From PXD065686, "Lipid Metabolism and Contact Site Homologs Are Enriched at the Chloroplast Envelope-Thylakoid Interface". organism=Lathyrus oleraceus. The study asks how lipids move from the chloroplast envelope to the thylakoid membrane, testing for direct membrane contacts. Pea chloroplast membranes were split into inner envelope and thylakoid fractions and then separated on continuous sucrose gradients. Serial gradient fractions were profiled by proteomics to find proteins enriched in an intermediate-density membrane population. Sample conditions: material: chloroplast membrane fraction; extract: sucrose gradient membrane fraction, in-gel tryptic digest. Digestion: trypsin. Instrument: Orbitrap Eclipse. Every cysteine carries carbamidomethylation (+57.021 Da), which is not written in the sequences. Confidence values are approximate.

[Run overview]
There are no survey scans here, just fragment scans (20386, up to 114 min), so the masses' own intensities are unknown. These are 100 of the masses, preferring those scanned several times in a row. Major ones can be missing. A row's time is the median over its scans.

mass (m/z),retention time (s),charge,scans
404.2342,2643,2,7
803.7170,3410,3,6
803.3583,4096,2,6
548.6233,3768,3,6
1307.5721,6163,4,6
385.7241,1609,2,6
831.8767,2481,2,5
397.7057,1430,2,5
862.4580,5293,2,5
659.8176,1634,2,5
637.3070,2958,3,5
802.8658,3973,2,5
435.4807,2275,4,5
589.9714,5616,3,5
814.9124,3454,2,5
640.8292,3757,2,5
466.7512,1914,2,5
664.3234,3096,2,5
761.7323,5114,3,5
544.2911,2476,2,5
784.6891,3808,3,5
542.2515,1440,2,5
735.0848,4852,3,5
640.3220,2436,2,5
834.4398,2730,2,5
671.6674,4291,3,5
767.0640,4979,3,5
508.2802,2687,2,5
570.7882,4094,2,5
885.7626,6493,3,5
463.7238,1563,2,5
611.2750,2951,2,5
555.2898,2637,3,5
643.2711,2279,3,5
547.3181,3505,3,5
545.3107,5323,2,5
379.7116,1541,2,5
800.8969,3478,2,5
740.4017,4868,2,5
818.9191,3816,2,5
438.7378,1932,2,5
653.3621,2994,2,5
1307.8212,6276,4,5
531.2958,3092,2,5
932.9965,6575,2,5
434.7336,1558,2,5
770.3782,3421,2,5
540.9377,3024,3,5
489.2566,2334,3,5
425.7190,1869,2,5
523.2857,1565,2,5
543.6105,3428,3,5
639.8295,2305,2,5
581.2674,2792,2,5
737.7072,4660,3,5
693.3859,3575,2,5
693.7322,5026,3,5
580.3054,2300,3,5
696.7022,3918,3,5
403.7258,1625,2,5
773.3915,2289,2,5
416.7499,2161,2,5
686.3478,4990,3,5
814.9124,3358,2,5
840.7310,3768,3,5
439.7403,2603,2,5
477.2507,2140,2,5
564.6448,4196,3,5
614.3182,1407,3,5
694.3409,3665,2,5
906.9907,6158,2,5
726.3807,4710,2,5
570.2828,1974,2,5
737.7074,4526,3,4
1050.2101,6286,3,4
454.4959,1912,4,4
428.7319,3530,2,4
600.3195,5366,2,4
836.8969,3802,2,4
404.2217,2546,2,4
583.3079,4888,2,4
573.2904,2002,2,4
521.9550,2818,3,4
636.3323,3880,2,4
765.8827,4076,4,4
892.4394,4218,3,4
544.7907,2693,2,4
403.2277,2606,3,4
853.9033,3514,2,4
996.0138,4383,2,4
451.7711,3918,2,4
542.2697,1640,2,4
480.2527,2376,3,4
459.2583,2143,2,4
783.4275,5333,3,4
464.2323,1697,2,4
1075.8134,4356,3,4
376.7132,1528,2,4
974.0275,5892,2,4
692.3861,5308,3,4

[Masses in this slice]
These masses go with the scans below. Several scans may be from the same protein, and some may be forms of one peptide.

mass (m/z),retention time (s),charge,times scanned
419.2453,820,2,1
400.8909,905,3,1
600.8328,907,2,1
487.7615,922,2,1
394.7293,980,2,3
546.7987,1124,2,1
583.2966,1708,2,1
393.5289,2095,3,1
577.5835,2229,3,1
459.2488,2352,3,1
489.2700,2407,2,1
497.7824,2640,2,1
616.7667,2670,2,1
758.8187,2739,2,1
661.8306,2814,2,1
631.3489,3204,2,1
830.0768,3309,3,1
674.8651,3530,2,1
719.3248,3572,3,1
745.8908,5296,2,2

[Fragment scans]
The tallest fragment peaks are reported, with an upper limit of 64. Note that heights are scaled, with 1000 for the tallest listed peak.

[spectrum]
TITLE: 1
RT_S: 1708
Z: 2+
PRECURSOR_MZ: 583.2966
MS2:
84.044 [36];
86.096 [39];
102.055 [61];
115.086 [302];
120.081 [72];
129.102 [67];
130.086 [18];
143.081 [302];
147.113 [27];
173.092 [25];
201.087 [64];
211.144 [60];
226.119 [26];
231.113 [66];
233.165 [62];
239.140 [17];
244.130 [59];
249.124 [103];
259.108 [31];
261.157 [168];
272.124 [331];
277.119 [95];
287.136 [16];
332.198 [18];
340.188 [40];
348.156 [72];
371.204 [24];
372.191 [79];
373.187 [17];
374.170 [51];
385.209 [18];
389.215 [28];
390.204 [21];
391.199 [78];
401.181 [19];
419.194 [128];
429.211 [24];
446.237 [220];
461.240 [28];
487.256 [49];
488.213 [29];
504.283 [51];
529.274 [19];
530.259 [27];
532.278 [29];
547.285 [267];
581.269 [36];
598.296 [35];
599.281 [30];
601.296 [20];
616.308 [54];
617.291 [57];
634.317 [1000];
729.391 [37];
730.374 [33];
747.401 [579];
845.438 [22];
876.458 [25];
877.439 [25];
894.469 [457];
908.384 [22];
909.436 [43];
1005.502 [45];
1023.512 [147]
Peak identities:
- 147.113: y1
- 261.157: y2
- 389.215: y3
- 446.237: y4
- 547.285: y5
- 634.317: y6
- 747.401: y7
- 894.469: y8
- 1023.512: y9
- 143.081: b2
- 272.124: b3
- 419.194: b4
- 532.278: b5
- 129.102: y1-H2O
- 130.086: y1-NH3
- 371.204: y3-H2O
- 372.191: y3-NH3
- 429.211: y4-NH3
- 529.274: y5-H2O
- 530.259: y5-NH3
- 616.308: y6-H2O
- 617.291: y6-NH3
- 729.391: y7-H2O
- 730.374: y7-NH3
- 876.458: y8-H2O
- 877.439: y8-NH3
- 1005.502: y9-H2O
- 401.181: b4-H2O
- 601.296: b6-H2O
- 115.086: a2
- 244.130: a3
- 391.199: a4
- 504.283: a5
- 173.092: int. AE-CO
- 201.087: int. AE
- 249.124: int. EF-CO
- 259.108: int. EF-H2O
- 277.119: int. EF
- 287.136: int. TGQ
- 348.156: int. AEF
- 374.170: int. STGQ
- 390.204: int. EFL
- 461.240: int. AEFL
- 84.044: E-H2O immonium
- 86.096: L/I immonium
- 102.055: E immonium
- 120.081: F immonium
Candidate: AAEFLSTGQNK
Confidence in the match: 99%
From: LETM1-like protein (KIW84_062264, A0A9D4W7Y5)

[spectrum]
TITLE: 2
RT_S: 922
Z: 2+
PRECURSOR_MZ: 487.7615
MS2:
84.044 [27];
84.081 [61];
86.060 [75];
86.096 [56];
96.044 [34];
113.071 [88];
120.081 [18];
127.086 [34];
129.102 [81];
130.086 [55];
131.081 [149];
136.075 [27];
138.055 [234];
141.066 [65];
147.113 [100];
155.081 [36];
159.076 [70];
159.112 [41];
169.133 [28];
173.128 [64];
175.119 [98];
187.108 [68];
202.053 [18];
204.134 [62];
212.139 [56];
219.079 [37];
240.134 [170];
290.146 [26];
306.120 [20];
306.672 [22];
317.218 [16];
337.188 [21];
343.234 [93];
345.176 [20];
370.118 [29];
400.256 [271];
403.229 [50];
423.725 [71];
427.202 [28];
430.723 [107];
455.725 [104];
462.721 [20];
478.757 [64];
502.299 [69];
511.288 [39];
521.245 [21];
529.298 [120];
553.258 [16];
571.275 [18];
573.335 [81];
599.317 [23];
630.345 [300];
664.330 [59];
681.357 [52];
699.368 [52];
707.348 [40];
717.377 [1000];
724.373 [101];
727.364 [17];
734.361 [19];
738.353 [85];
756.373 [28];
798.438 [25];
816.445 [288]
Peak identities:
- 147.113: y1
- 343.234: y3
- 400.256: y4
- 529.298: y5
- 630.345: y6
- 717.377: y7
- 816.445: y8
- 159.076: b2
- 345.176: b4
- 129.102: y1-H2O
- 130.086: y1-NH3
- 511.288: y5-H2O
- 306.672: y6-H2O++
- 699.368: y7-H2O
- 798.438: y8-H2O
- 141.066: b2-H2O
- 240.134: b3-H2O
- 131.081: a2
- 478.757: precursor-H2O++
- 127.086: int. GP-CO
- 155.081: int. GP
- 159.112: int. VS-CO
- 187.108: int. VS
- 84.044: E-H2O immonium
- 84.081: K-NH3 immonium
Candidate: GTVSTEGPVK
Confidence in the match: 99%
From: ACT domain-containing protein ACR (KIW84_066208, A0A9D4WHK6)

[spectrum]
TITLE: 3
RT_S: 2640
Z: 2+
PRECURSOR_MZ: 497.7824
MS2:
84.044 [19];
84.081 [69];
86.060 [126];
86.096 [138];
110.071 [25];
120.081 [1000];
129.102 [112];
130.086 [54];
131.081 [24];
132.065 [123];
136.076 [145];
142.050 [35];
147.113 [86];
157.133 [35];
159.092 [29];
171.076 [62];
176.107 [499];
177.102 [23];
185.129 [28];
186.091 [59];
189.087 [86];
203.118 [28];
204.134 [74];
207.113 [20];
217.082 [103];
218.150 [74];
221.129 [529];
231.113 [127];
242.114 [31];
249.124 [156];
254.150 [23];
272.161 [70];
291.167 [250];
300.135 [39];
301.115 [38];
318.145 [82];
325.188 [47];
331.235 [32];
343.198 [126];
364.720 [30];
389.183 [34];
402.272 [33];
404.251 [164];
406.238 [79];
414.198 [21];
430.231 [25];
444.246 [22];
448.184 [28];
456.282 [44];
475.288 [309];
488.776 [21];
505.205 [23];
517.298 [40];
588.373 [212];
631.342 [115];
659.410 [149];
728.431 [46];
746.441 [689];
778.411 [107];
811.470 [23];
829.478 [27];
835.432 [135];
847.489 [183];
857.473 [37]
Peak identities:
- 147.113: y1
- 204.134: y2
- 291.167: y3
- 404.251: y4
- 475.288: y5
- 588.373: y6
- 659.410: y7
- 746.441: y8
- 847.489: y9
- 249.124: b2
- 129.102: y1-H2O
- 130.086: y1-NH3
- 728.431: y8-H2O
- 364.720: y8-H2O++
- 829.478: y9-H2O
- 231.113: b2-H2O
- 318.145: b3-H2O
- 389.183: b4-H2O
- 221.129: a2
- 488.776: precursor-H2O++
- 157.133: int. AI-CO
- 171.076: int. TS-H2O
- 185.129: int. AI
- 189.087: int. TS
- 254.150: int. SAI-H2O
- 272.161: int. SAI
- 343.198: int. SAIA
- 84.081: K-NH3 immonium
- 86.096: L/I immonium
- 120.081: F immonium
Candidate: FTSAIALSGK
Confidence in the match: 99%
From: LETM1-like protein (KIW84_062264, A0A9D4W7Y5)

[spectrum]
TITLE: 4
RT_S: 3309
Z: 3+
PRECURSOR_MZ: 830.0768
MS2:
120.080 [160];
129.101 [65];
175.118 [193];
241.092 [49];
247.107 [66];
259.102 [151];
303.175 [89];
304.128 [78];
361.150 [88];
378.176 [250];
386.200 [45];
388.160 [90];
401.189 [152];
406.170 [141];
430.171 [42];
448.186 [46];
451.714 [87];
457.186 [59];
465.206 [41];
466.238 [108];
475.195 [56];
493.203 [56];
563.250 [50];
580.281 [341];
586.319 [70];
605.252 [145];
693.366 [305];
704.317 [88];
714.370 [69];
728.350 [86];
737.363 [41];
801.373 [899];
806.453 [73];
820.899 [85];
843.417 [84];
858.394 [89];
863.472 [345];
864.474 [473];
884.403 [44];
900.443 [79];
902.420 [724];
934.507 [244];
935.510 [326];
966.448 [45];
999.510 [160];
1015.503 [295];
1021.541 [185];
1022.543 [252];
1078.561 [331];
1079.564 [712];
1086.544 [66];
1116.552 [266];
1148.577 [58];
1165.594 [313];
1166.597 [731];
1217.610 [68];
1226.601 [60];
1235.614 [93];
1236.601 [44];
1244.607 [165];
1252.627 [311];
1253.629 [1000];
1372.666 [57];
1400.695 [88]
Peak identities:
- 175.118: y1
- 605.252: y5
- 704.317: y6
- 801.373: y7
- 401.189: y7++
- 902.420: y8
- 451.714: y8++
- 1015.503: y9
- 1116.552: y10
- 386.200: b4
- 586.319: b6
- 714.370: b7
- 843.417: b8
- 900.443: b9
- 999.510: b10
- 1086.544: b11
- 1244.607: b13
- 1372.666: b14
- 737.363: b15++
- 884.403: y8-H2O
- 1226.601: b13-H2O
- 728.350: b15-H2O++
Candidate: AKADSLQEGVSSAQTITPVGEEDR
Confidence in the match: 99%
From: LETM1-like protein (KIW84_062264, A0A9D4W7Y5)

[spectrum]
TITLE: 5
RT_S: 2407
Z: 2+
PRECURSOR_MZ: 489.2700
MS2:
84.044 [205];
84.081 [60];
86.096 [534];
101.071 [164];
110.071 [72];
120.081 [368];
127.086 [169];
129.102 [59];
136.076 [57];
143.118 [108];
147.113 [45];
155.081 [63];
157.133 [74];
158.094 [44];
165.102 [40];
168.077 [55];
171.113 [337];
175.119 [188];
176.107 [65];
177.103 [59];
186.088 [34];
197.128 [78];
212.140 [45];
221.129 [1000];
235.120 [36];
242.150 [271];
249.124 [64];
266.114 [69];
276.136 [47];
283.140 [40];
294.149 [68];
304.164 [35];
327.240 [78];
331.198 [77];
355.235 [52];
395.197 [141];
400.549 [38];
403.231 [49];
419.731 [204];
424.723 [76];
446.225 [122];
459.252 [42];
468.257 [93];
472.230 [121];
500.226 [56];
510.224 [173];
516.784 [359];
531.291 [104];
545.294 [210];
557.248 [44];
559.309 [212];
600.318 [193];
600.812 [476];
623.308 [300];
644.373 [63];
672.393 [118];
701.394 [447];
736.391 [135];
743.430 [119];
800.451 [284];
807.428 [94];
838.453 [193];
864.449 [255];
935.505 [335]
Peak identities:
- 147.113: y1
- 294.149: y2
- 395.197: y3
- 510.224: y4
- 623.308: y5
- 736.391: y6
- 807.428: y7
- 864.449: y8
- 171.113: b2
- 242.150: b3
- 355.235: b4
- 129.102: y1-H2O
- 276.136: y2-H2O
- 331.198: y3-CH4SO
- 446.225: y4-CH4SO
- 559.309: y5-CH4SO
- 672.393: y6-CH4SO
- 743.430: y7-CH4SO
- 800.451: y8-CH4SO
- 143.118: a2
- 327.240: a4
- 84.081: K-NH3 immonium
- 86.096: L/I immonium
Candidate: LGALLDTM[+15.9949]K
Confidence in the match: 99%
From: ACT domain-containing protein ACR (KIW84_066208, A0A9D4WHK6)
Apparently also in the isolation window: TFQGPPHGIQVER, 3+, precursor 489.26. Ions: y1 175.119, b2 249.124, y2 304.164, y3 403.231, y4 531.291, y5 644.373, y6 701.394, y7 838.453, y8 935.505

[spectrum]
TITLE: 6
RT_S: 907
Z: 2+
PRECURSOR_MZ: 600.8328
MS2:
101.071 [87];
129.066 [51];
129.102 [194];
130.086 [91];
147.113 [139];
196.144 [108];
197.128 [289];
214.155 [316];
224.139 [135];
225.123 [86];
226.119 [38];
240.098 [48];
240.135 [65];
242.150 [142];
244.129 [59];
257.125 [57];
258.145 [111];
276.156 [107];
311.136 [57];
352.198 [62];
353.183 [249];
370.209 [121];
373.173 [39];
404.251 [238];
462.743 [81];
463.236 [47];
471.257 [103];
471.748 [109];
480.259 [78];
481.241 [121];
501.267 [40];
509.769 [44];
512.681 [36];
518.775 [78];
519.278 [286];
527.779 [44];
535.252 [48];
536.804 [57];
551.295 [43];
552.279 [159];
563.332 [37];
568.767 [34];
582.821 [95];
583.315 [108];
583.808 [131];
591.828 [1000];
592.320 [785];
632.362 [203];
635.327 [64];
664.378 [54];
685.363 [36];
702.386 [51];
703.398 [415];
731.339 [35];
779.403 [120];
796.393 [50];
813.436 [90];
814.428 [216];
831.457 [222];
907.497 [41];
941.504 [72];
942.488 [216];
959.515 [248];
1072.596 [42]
Peak identities:
- 147.113: y1
- 276.156: y2
- 404.251: y3
- 519.278: y4
- 632.362: y5
- 703.398: y6
- 352.198: y6++
- 831.457: y7
- 959.515: y8
- 480.259: y8++
- 1072.596: y9
- 536.804: y9++
- 242.150: b2
- 370.209: b3
- 527.779: b9++
- 129.102: y1-H2O
- 130.086: y1-NH3
- 258.145: y2-H2O
- 501.267: y4-H2O
- 814.428: y7-NH3
- 941.504: y8-H2O
- 942.488: y8-NH3
- 471.257: y8-H2O++
- 471.748: y8-NH3++
- 224.139: b2-H2O
- 225.123: b2-NH3
- 353.183: b3-NH3
- 481.241: b4-NH3
- 551.295: b5-H2O
- 552.279: b5-NH3
- 664.378: b6-H2O
- 779.403: b7-H2O
- 907.497: b8-H2O
- 518.775: b9-H2O++
- 101.071: a1
- 214.155: a2
- 591.828: precursor-H2O++
- 592.320: precursor-NH3++
- 244.129: int. DK
- 257.125: int. QQ
- 373.173: int. DKE
Candidate: QLQQAIDKEK
Confidence in the match: 99%
From: LETM1-like protein (KIW84_062264, A0A9D4W7Y5)

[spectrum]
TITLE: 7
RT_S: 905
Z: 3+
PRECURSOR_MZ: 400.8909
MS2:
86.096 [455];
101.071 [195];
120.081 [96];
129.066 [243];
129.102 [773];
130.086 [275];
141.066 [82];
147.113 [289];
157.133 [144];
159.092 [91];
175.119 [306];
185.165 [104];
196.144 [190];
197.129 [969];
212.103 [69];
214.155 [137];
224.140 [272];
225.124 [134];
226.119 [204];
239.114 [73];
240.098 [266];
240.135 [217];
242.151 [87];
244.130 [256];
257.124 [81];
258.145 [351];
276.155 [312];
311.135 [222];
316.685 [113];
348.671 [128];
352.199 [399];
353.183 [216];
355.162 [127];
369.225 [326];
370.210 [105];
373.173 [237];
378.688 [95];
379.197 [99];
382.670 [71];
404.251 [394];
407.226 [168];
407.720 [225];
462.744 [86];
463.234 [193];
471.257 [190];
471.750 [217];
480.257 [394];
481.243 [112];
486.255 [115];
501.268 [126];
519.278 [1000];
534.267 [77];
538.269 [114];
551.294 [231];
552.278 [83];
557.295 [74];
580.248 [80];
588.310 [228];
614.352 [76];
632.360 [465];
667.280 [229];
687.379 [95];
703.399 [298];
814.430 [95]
Same neutral mass as scan 6, in a different charge state and at about the same time. The peaks in common include scan 6's y1, y2, y3, y4, y5, y6, y6++ and y8++.
Peak identities:
- 147.113: y1
- 276.155: y2
- 404.251: y3
- 519.278: y4
- 632.360: y5
- 316.685: y5++
- 703.399: y6
- 352.199: y6++
- 480.257: y8++
- 242.151: b2
- 370.210: b3
- 129.102: y1-H2O
- 130.086: y1-NH3
- 258.145: y2-H2O
- 501.268: y4-H2O
- 614.352: y5-H2O
- 814.430: y7-NH3
- 407.226: y7-H2O++
- 407.720: y7-NH3++
- 471.257: y8-H2O++
- 471.750: y8-NH3++
- 224.140: b2-H2O
- 225.124: b2-NH3
- 353.183: b3-NH3
- 481.243: b4-NH3
- 551.294: b5-H2O
- 552.278: b5-NH3
- 101.071: a1
- 214.155: a2
- 244.130: int. DK
- 257.124: int. QQ
- 355.162: int. DKE-H2O
- 373.173: int. DKE
- 486.255: int. IDKE
- 86.096: L/I immonium
Candidate: QLQQAIDKEK
Confidence in the match: 99%
From: LETM1-like protein (KIW84_062264, A0A9D4W7Y5)

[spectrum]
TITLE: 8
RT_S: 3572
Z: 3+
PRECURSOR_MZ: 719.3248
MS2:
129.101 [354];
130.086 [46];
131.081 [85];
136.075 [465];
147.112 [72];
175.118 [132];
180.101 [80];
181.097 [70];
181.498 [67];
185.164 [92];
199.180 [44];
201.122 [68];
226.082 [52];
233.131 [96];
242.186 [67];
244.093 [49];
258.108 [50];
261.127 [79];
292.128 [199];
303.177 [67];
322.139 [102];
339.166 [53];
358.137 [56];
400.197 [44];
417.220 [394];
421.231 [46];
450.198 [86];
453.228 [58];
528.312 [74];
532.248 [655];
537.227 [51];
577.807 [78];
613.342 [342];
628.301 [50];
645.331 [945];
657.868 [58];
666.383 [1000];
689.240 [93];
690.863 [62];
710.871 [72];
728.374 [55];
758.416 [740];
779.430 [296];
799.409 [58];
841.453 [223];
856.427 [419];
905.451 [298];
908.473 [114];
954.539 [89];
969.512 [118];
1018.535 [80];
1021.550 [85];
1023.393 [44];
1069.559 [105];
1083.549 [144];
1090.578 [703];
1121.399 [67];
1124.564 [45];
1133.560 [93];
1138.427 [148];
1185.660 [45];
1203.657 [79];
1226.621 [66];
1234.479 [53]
Peak identities:
- 175.118: y1
- 303.177: y3
- 417.220: y4
- 532.248: y5
- 645.331: y6
- 758.416: y7
- 905.451: y8
- 453.228: y8++
- 1018.535: y9
- 1133.560: y10
- 322.139: b3
- 450.198: b4
- 537.227: b5
- 1023.393: b9
- 1138.427: b10
- 400.197: y4-NH3
- 628.301: y6-NH3
- 841.453: y8-CH4SO
- 421.231: y8-CH4SO++
- 954.539: y9-CH4SO
- 1069.559: y10-CH4SO
- 1121.399: b10-NH3
- 1234.479: b11-NH3
- 131.081: a2
- 226.082: int. EN-H2O
- 233.131: int. LM[+15.9949]-CO
- 244.093: int. EN
- 261.127: int. LM[+15.9949]
- 292.128: int. YQ
- 358.137: int. ENN
- 136.075: Y immonium
Candidate: SAYQSENNEDLM[+15.9949]IIDNGAR
Confidence in the match: 99%
From: LETM1-like protein (KIW84_062264, A0A9D4W7Y5)

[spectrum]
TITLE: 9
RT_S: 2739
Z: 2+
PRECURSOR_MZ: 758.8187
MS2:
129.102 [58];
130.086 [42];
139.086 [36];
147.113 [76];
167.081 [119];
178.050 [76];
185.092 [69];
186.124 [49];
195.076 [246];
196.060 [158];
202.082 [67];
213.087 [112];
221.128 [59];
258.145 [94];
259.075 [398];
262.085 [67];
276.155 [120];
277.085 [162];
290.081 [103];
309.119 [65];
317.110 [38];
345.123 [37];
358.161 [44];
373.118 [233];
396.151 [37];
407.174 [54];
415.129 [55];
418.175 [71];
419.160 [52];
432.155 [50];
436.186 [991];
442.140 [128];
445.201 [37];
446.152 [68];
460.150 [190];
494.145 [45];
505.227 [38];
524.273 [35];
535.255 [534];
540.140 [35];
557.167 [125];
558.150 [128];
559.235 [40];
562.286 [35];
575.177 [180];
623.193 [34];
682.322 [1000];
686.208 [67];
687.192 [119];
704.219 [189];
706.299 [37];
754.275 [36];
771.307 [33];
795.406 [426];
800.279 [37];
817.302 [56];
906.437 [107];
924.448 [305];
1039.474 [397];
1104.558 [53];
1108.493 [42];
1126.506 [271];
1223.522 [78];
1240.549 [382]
Peak identities:
- 147.113: y1
- 276.155: y2
- 436.186: y3
- 535.255: y4
- 682.322: y5
- 795.406: y6
- 924.448: y7
- 1039.474: y8
- 1126.506: y9
- 1240.549: y10
- 277.085: b2
- 129.102: y1-H2O
- 130.086: y1-NH3
- 258.145: y2-H2O
- 418.175: y3-H2O
- 419.160: y3-NH3
- 906.437: y7-H2O
- 1108.493: y9-H2O
- 1223.522: y10-NH3
- 213.087: b2-CH4SO
- 259.075: b2-H2O
- 373.118: b3-H2O
- 460.150: b4-H2O
- 575.177: b5-H2O
- 704.219: b6-H2O
- 817.302: b7-H2O
- 202.082: int. NS
- 262.085: int. M[+15.9949]N
- 290.081: int. CE
- 317.110: int. NSD
- 358.161: int. DEI
- 407.174: int. FVC
- 446.152: int. NSDE
- 505.227: int. DEIF
Candidate: EM[+15.9949]NSDEIFVCEK
Confidence in the match: 99%
From: Uncharacterized protein (KIW84_063753, A0A9D4WAC1)

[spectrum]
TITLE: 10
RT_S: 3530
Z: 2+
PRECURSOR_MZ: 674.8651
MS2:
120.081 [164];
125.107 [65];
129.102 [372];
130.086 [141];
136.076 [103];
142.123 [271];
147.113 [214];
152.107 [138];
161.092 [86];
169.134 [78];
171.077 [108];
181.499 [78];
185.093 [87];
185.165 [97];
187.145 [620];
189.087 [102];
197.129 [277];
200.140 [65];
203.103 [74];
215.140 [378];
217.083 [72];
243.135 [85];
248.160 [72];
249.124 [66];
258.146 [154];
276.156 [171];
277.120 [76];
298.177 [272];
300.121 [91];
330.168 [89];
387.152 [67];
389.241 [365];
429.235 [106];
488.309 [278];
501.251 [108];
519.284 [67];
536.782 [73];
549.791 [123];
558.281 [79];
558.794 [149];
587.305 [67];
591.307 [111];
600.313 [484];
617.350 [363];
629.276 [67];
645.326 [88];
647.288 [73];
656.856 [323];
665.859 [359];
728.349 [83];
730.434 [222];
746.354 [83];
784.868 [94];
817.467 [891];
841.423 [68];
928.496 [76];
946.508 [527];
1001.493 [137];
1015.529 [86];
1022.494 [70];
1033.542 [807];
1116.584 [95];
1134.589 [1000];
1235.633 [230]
Peak identities:
- 147.113: y1
- 276.156: y2
- 389.241: y3
- 488.309: y4
- 617.350: y5
- 730.434: y6
- 817.467: y7
- 946.508: y8
- 1033.542: y9
- 1134.589: y10
- 1235.633: y11
- 215.140: b2
- 129.102: y1-H2O
- 130.086: y1-NH3
- 258.146: y2-H2O
- 928.496: y8-H2O
- 1015.529: y9-H2O
- 1116.584: y10-H2O
- 558.794: y10-H2O++
- 197.129: b2-H2O
- 298.177: b3-H2O
- 187.145: a2
- 665.859: precursor-H2O++
- 161.092: int. TS-CO
- 171.077: int. TS-H2O
- 185.093: int. TT-H2O
- 189.087: int. TS
- 203.103: int. TT
- 217.083: int. SE
- 243.135: int. IE
- 330.168: int. ESI
- 429.235: int. SIEV
Candidate: LTTSESIEVLEK
Confidence in the match: 99%
From: LETM1-like protein (KIW84_062264, A0A9D4W7Y5)

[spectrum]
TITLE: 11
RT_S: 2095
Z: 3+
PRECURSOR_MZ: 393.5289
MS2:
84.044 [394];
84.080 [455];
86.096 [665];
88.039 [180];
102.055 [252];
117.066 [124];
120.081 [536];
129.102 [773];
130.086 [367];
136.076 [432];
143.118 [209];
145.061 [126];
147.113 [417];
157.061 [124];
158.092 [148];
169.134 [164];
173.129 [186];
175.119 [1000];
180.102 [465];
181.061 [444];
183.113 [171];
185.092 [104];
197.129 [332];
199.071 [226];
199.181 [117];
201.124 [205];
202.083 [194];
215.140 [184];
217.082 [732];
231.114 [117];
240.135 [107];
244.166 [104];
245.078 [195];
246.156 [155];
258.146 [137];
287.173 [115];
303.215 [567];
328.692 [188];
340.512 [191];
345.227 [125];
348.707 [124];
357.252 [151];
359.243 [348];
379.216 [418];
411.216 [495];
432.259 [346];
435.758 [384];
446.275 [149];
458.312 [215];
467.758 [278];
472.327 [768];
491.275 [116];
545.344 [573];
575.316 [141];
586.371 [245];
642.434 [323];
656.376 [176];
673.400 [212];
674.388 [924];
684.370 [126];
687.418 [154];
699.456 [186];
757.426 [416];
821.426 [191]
Peak identities:
- 175.119: y1
- 303.215: y2
- 432.259: y3
- 545.344: y4
- 674.388: y5
- 821.426: y6
- 411.216: y6++
- 467.758: y7++
- 245.078: b2
- 158.092: y1-NH3
- 656.376: y5-H2O
- 328.692: y5-H2O++
- 757.426: y6-CH4SO
- 379.216: y6-CH4SO++
- 435.758: y7-CH4SO++
- 88.039: a1
- 217.082: a2
- 84.044: E-H2O immonium
- 84.080: K-NH3 immonium
- 86.096: L/I immonium
- 102.055: E immonium
Candidate: DELM[+15.9949]ELEKR
Confidence in the match: 99%
From: LETM1-like protein (KIW84_062264, A0A9D4W7Y5)

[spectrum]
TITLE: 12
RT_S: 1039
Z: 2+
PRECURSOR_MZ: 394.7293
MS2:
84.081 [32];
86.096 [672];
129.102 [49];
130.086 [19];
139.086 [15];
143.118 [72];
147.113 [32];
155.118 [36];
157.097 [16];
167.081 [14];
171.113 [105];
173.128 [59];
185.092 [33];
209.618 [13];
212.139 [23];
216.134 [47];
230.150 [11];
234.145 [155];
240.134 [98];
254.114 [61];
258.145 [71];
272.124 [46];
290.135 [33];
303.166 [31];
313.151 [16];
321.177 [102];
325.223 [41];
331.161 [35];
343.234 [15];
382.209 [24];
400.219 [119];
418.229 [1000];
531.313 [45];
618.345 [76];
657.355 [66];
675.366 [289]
Peak identities:
- 147.113: y1
- 234.145: y2
- 321.177: y3
- 418.229: y4
- 209.618: y4++
- 531.313: y5
- 618.345: y6
- 675.366: y7
- 171.113: b2
- 258.145: b3
- 129.102: y1-H2O
- 130.086: y1-NH3
- 216.134: y2-H2O
- 303.166: y3-H2O
- 400.219: y4-H2O
- 657.355: y7-H2O
- 240.134: b3-H2O
- 143.118: a2
- 230.150: a3
- 157.097: int. PS-CO
- 167.081: int. PS-H2O
- 185.092: int. PS
- 254.114: int. PSS-H2O
- 272.124: int. PSS
- 84.081: K-NH3 immonium
- 86.096: L/I immonium
Candidate: LGSIPSSK
Confidence in the match: 99%
From: Myelin-associated oligodendrocyte basic protein (KIW84_030383, A0A9D5ATV1)

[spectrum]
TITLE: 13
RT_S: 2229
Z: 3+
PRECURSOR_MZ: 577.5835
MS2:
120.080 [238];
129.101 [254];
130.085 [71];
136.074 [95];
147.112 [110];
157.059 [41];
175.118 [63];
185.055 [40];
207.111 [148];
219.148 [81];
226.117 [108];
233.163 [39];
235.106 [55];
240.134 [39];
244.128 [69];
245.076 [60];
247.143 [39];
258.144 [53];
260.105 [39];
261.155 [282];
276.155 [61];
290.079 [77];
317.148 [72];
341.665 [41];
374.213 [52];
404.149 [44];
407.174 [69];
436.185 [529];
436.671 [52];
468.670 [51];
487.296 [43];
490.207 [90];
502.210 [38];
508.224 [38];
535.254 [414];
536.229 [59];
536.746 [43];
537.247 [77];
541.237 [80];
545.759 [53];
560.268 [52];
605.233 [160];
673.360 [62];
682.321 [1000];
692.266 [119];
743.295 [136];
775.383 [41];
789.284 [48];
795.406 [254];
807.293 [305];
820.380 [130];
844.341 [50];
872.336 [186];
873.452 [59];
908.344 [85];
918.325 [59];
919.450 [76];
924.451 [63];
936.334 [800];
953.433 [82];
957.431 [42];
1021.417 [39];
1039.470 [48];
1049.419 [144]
Compared with scan 9, the neutral mass is about 214.11 Da heavier. Recurring here: that scan's y1, y2, y3, y4, y5, y6, y7 and y8.
Peak identities:
- 147.112: y1
- 276.155: y2
- 436.185: y3
- 535.254: y4
- 682.321: y5
- 341.665: y5++
- 795.406: y6
- 924.451: y7
- 1039.470: y8
- 490.207: b4
- 605.233: b5
- 692.266: b6
- 807.293: b7
- 404.149: b7++
- 936.334: b8
- 468.670: b8++
- 1049.419: b9
- 129.101: y1-H2O
- 130.085: y1-NH3
- 258.144: y2-H2O
- 541.237: b5-CH4SO
- 743.295: b7-CH4SO
- 789.284: b7-H2O
- 872.336: b8-CH4SO
- 918.325: b8-H2O
- 908.344: a8
- 1021.417: a9
- 219.148: int. FV-CO
- 245.076: int. DE
- 247.143: int. FV
- 260.105: int. VC
- 290.079: int. CE
- 407.174: int. FVC
- 120.080: F immonium
Candidate: GREM[+15.9949]N[+0.9840]SDEIFVCEK
Confidence in the match: 99%
From: Uncharacterized protein (KIW84_063753, A0A9D4WAC1)

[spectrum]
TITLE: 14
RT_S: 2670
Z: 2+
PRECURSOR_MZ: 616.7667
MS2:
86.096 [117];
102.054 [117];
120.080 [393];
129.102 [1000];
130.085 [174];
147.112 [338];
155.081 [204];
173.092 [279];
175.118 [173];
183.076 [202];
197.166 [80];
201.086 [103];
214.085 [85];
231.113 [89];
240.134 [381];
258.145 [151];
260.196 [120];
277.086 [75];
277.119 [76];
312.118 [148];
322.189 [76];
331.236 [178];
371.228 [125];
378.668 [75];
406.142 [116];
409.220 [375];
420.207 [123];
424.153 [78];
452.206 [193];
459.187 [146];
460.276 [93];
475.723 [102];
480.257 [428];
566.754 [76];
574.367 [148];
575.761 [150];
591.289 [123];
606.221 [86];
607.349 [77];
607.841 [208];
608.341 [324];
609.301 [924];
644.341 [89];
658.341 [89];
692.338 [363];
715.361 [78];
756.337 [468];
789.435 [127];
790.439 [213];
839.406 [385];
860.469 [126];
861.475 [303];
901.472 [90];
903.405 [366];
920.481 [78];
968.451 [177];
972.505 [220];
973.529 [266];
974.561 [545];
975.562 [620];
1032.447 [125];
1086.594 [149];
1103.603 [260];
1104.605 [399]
Peak identities:
- 175.118: y1
- 322.189: y2
- 409.220: y3
- 480.257: y4
- 609.301: y5
- 756.337: y6
- 378.668: y6++
- 903.405: y7
- 452.206: y7++
- 1032.447: y8
- 201.086: b2
- 591.289: y5-H2O
- 692.338: y6-CH4SO
- 839.406: y7-CH4SO
- 420.207: y7-CH4SO++
- 968.451: y8-CH4SO
- 183.076: b2-H2O
- 312.118: b3-H2O
- 459.187: b4-H2O
- 606.221: b5-H2O
- 102.054: a1
- 173.092: a2
- 406.142: int. EFM[+15.9949]-H2O
- 424.153: int. EFM[+15.9949]
- 120.080: F immonium
Candidate: EAEFM[+15.9949]EASFR
Confidence in the match: 99%
From: a variant or close relative of LETM1-like protein (KIW84_062264, A0A9D4W7Y5)
Apparently also in the isolation window: KELATDIEALK, 2+, precursor 615.85. Ions: y1 147.112, b2 258.145, y2 260.196, y3 331.236, b3 371.228, y4 460.276, b6 658.341, y7 789.435, y8 860.469

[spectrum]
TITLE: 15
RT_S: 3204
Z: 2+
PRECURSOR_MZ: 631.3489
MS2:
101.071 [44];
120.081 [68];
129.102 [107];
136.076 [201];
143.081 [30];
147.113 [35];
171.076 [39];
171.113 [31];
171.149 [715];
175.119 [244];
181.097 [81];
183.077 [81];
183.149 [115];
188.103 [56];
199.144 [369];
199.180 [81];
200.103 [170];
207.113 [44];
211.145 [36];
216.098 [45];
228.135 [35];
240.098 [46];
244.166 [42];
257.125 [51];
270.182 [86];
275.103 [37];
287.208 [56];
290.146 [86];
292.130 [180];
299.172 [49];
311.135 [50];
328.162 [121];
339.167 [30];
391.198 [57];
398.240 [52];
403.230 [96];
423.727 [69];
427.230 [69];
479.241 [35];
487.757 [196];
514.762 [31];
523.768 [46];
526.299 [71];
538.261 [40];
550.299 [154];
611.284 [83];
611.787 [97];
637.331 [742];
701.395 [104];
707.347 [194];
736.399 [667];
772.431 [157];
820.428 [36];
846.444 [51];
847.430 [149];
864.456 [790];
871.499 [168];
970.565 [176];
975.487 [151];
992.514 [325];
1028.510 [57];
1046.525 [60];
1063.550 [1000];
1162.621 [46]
Peak identities:
- 175.119: y1
- 290.146: y2
- 403.230: y3
- 550.299: y4
- 637.331: y5
- 736.399: y6
- 864.456: y7
- 992.514: y8
- 1063.550: y9
- 1162.621: y10
- 199.144: b2
- 270.182: b3
- 398.240: b4
- 526.299: b5
- 846.444: y7-H2O
- 847.430: y7-NH3
- 423.727: y7-H2O++
- 975.487: y8-NH3
- 487.757: y8-H2O++
- 1046.525: y9-NH3
- 523.768: y9-NH3++
- 171.149: a2
- 171.113: int. VA
- 200.103: int. AQ
- 228.135: int. QV
- 257.125: int. QQ
- 299.172: int. VAQ
- 328.162: int. AQQ
- 427.230: int. VAQQ
- 101.071: Q immonium
- 120.081: F immonium
Candidate: VVAQQVSFIDR
Confidence in the match: 99%
From: Uncharacterized protein (KIW84_061605, A0A9D4W4R7)

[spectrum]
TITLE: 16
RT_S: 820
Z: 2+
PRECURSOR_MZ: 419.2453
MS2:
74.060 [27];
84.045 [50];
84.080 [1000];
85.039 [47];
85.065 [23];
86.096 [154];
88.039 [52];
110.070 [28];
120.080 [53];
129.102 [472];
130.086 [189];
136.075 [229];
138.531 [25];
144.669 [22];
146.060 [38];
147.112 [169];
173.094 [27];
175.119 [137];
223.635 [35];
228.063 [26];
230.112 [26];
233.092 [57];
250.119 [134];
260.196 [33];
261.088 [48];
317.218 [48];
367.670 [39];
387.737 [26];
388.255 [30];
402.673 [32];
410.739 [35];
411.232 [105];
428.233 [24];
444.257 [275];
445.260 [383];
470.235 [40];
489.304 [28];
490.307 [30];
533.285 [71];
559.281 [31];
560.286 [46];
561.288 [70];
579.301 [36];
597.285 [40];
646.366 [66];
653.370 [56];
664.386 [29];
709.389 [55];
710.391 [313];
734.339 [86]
Peak identities:
- 147.112: y1
- 260.196: y2
- 317.218: y3
- 388.255: y4
- 489.304: y5
- 709.389: y7
- 129.102: y1-H2O
- 130.086: y1-NH3
- 560.286: b6-H2O
- 74.060: T immonium
- 84.080: K-NH3 immonium
- 86.096: L/I immonium
- 136.075: Y immonium
Candidate: KGYTAGLK
Confidence in the match: 99%
From: Large ribosomal subunit protein bL32c (rpl32, D5MAN2)

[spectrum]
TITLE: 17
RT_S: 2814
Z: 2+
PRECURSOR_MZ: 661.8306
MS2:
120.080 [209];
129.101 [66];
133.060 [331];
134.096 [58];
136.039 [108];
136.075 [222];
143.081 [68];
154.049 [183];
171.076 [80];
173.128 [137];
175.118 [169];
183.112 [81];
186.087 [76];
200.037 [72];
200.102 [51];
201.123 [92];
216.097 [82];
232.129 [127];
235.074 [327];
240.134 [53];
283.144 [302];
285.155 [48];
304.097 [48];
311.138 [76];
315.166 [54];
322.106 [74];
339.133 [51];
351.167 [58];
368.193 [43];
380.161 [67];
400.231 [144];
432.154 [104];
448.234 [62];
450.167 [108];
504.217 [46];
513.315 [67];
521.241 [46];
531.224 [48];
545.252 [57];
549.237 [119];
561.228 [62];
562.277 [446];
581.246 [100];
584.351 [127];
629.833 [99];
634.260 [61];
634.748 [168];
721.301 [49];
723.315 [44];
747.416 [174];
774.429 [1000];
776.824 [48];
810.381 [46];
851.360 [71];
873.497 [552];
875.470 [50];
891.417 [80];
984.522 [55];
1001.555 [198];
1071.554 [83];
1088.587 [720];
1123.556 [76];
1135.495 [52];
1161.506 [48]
Peak identities:
- 175.118: y1
- 448.234: y3
- 562.277: y4
- 774.429: y6
- 873.497: y7
- 1001.555: y8
- 1088.587: y9
- 235.074: b2
- 322.106: b3
- 450.167: b4
- 549.237: b5
- 545.252: y4-NH3
- 984.522: y8-NH3
- 1071.554: y9-NH3
- 171.076: b2-CH4SO
- 304.097: b3-H2O
- 432.154: b4-H2O
- 531.224: b5-H2O
- 521.241: a5
- 629.833: precursor-CH4SO++
- 216.097: int. SQ
- 315.166: int. SQV
Candidate: SM[+15.9949]SQVLVNCLR
Confidence in the match: 99%
From: ACT domain-containing protein ACR (KIW84_066208, A0A9D4WHK6)

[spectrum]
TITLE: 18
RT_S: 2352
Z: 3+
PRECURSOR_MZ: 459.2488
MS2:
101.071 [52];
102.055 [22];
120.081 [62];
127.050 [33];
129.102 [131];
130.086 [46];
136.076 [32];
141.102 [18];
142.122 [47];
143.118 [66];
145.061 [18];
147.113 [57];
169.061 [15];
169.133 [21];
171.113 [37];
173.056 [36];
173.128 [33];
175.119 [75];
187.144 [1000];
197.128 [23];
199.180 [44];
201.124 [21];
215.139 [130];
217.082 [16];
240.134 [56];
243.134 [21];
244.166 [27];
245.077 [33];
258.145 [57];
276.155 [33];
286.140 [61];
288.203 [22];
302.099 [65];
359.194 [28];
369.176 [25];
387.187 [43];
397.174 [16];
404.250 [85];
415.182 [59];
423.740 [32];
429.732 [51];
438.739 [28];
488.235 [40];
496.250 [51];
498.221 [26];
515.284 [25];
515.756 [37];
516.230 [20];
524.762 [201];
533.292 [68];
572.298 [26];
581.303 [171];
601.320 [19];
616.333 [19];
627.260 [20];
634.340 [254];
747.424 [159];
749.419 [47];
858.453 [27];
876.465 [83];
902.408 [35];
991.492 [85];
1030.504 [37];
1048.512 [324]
Peak identities:
- 147.113: y1
- 276.155: y2
- 404.250: y3
- 533.292: y4
- 634.340: y5
- 747.424: y6
- 876.465: y7
- 438.739: y7++
- 991.492: y8
- 496.250: y8++
- 1048.512: y9
- 524.762: y9++
- 581.303: y10++
- 215.139: b2
- 129.102: y1-H2O
- 130.086: y1-NH3
- 258.145: y2-H2O
- 515.284: y4-H2O
- 616.333: y5-H2O
- 858.453: y7-H2O
- 429.732: y7-H2O++
- 1030.504: y9-H2O
- 515.756: y9-H2O++
- 572.298: y10-H2O++
- 197.128: b2-H2O
- 187.144: a2
- 143.118: int. IG-CO
- 145.061: int. GD-CO
- 171.113: int. IG
- 173.056: int. GD
- 217.082: int. DE-CO
- 243.134: int. EL
- 245.077: int. DE
- 286.140: int. IGD
- 302.099: int. GDE
- 359.194: int. TEK
- 369.176: int. EKE-H2O
- 387.187: int. EKE
- 415.182: int. IGDE
- 488.235: int. TEKE
- 102.055: E immonium
Candidate: TIIGDELTEKEK
Confidence in the match: 99%
From: LETM1-like protein (KIW84_062264, A0A9D4W7Y5)

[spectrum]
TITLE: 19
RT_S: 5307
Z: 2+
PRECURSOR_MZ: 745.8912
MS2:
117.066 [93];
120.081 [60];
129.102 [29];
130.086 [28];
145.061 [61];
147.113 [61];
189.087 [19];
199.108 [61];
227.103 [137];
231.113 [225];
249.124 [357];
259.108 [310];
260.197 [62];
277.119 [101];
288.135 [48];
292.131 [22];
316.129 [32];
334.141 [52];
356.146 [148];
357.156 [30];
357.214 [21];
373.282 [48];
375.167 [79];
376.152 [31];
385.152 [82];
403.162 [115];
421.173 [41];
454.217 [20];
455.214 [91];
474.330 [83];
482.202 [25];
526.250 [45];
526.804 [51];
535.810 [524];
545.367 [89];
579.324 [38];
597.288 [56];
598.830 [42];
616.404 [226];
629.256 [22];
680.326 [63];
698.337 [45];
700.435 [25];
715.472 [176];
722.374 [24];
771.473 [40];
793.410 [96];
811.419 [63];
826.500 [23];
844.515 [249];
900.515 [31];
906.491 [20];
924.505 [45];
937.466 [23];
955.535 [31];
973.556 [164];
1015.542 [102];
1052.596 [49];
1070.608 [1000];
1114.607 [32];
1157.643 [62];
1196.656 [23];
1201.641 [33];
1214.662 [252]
Peak identities:
- 147.113: y1
- 260.197: y2
- 373.282: y3
- 474.330: y4
- 545.367: y5
- 616.404: y6
- 715.472: y7
- 844.515: y8
- 973.556: y9
- 1070.608: y10
- 535.810: y10++
- 1157.643: y11
- 579.324: y11++
- 1214.662: y12
- 277.119: b2
- 334.141: b3
- 421.173: b4
- 129.102: y1-H2O
- 130.086: y1-NH3
- 826.500: y8-H2O
- 1052.596: y10-H2O
- 526.804: y10-H2O++
- 1196.656: y12-H2O
- 598.830: y12-H2O++
- 259.108: b2-H2O
- 316.129: b3-H2O
- 403.162: b4-H2O
- 629.256: b6-H2O
- 249.124: a2
- 117.066: int. GS-CO
- 145.061: int. GS
- 199.108: int. PE-CO
- 227.103: int. PE
- 292.131: int. FGS
- 356.146: int. PEE
- 357.214: int. AATL
- 455.214: int. PEEV
- 526.250: int. PEEVA
- 597.288: int. PEEVAA
- 120.081: F immonium
Candidate: EFGSPEEVAATLIK
Confidence in the match: 99%
From: PsbP C-terminal domain-containing protein (KIW84_035609, A0A9D4Y203)

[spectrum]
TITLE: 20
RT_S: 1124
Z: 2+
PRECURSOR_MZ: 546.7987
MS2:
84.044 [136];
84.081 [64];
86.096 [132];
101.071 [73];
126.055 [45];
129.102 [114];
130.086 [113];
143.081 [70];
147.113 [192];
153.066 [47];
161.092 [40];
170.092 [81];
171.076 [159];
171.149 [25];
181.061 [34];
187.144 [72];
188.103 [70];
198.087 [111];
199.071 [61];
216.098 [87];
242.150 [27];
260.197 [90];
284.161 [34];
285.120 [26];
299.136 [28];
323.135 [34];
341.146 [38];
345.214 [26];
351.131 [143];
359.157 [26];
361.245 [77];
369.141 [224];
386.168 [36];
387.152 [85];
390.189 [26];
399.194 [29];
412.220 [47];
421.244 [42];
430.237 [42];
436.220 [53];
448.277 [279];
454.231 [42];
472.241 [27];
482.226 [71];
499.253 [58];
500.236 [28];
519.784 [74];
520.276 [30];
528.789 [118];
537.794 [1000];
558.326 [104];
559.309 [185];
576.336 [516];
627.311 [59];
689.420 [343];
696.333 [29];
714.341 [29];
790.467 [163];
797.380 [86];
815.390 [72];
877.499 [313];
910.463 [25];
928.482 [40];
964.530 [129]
Peak identities:
- 147.113: y1
- 260.197: y2
- 361.245: y3
- 448.277: y4
- 576.336: y5
- 689.420: y6
- 345.214: y6++
- 790.467: y7
- 877.499: y8
- 964.530: y9
- 216.098: b2
- 129.102: y1-H2O
- 130.086: y1-NH3
- 558.326: y5-H2O
- 559.309: y5-NH3
- 198.087: b2-H2O
- 199.071: b2-NH3
- 285.120: b3-H2O
- 386.168: b4-H2O
- 387.152: b4-NH3
- 499.253: b5-H2O
- 500.236: b5-NH3
- 627.311: b6-H2O
- 714.341: b7-H2O
- 815.390: b8-H2O
- 928.482: b9-H2O
- 101.071: a1
- 188.103: a2
- 537.794: precursor-H2O++
- 242.150: int. IQ
- 84.044: Q-NH3 immonium
- 84.081: K-NH3 immonium
- 86.096: L/I immonium
Candidate: QSSTIQSTIK
Confidence in the match: 99%
From: LETM1-like protein (KIW84_062264, A0A9D4W7Y5)

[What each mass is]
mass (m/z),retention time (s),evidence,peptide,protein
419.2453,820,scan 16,KGYTAGLK,rpl32
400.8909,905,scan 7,QLQQAIDKEK,LETM1-like protein (A0A9D4W7Y5)
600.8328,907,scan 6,QLQQAIDKEK,LETM1-like protein (A0A9D4W7Y5)
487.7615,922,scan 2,GTVSTEGPVK,ACT domain-containing protein ACR (A0A9D4WHK6)
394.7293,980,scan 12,LGSIPSSK,Myelin-associated oligodendrocyte basic protein (A0A9D5ATV1)
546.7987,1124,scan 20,QSSTIQSTIK,LETM1-like protein (A0A9D4W7Y5)
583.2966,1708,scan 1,AAEFLSTGQNK,LETM1-like protein (A0A9D4W7Y5)
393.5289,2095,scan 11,DELM[+15.9949]ELEKR,LETM1-like protein (A0A9D4W7Y5)
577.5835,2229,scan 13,GREM[+15.9949]N[+0.9840]SDEIFVCEK,Uncharacterized protein (A0A9D4WAC1)
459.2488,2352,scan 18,TIIGDELTEKEK,LETM1-like protein (A0A9D4W7Y5)
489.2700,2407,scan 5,LGALLDTM[+15.9949]K,ACT domain-containing protein ACR (A0A9D4WHK6)
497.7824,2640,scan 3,FTSAIALSGK,LETM1-like protein (A0A9D4W7Y5)
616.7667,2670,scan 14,EAEFM[+15.9949]EASFR,a variant or close relative of LETM1-like protein (A0A9D4W7Y5)
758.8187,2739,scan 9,EM[+15.9949]NSDEIFVCEK,Uncharacterized protein (A0A9D4WAC1)
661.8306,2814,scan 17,SM[+15.9949]SQVLVNCLR,ACT domain-containing protein ACR (A0A9D4WHK6)
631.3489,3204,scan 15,VVAQQVSFIDR,Uncharacterized protein (A0A9D4W4R7)
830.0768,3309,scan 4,AKADSLQEGVSSAQTITPVGEEDR,LETM1-like protein (A0A9D4W7Y5)
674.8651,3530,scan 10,LTTSESIEVLEK,LETM1-like protein (A0A9D4W7Y5)
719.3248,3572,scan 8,SAYQSENNEDLM[+15.9949]IIDNGAR,LETM1-like protein (A0A9D4W7Y5)
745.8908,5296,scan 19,EFGSPEEVAATLIK,PsbP C-terminal domain-containing protein (A0A9D4Y203)

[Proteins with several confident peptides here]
- Scans 1, 3, 4, 6, 7, 8, 10, 11, 14, 18 and 20: 10 peptides of LETM1-like protein (KIW84_062264, A0A9D4W7Y5) or of its close relatives.
- Scans 2, 5 and 17: 3 peptides of ACT domain-containing protein ACR (KIW84_066208, A0A9D4WHK6). These scans cover residues 99-107, 119-128 and 259-269 of its 282 residues.
- Scans 9 and 13: 2 peptides of Uncharacterized protein (KIW84_063753, A0A9D4WAC1). These scans cover residues 39-52 of its 124 residues.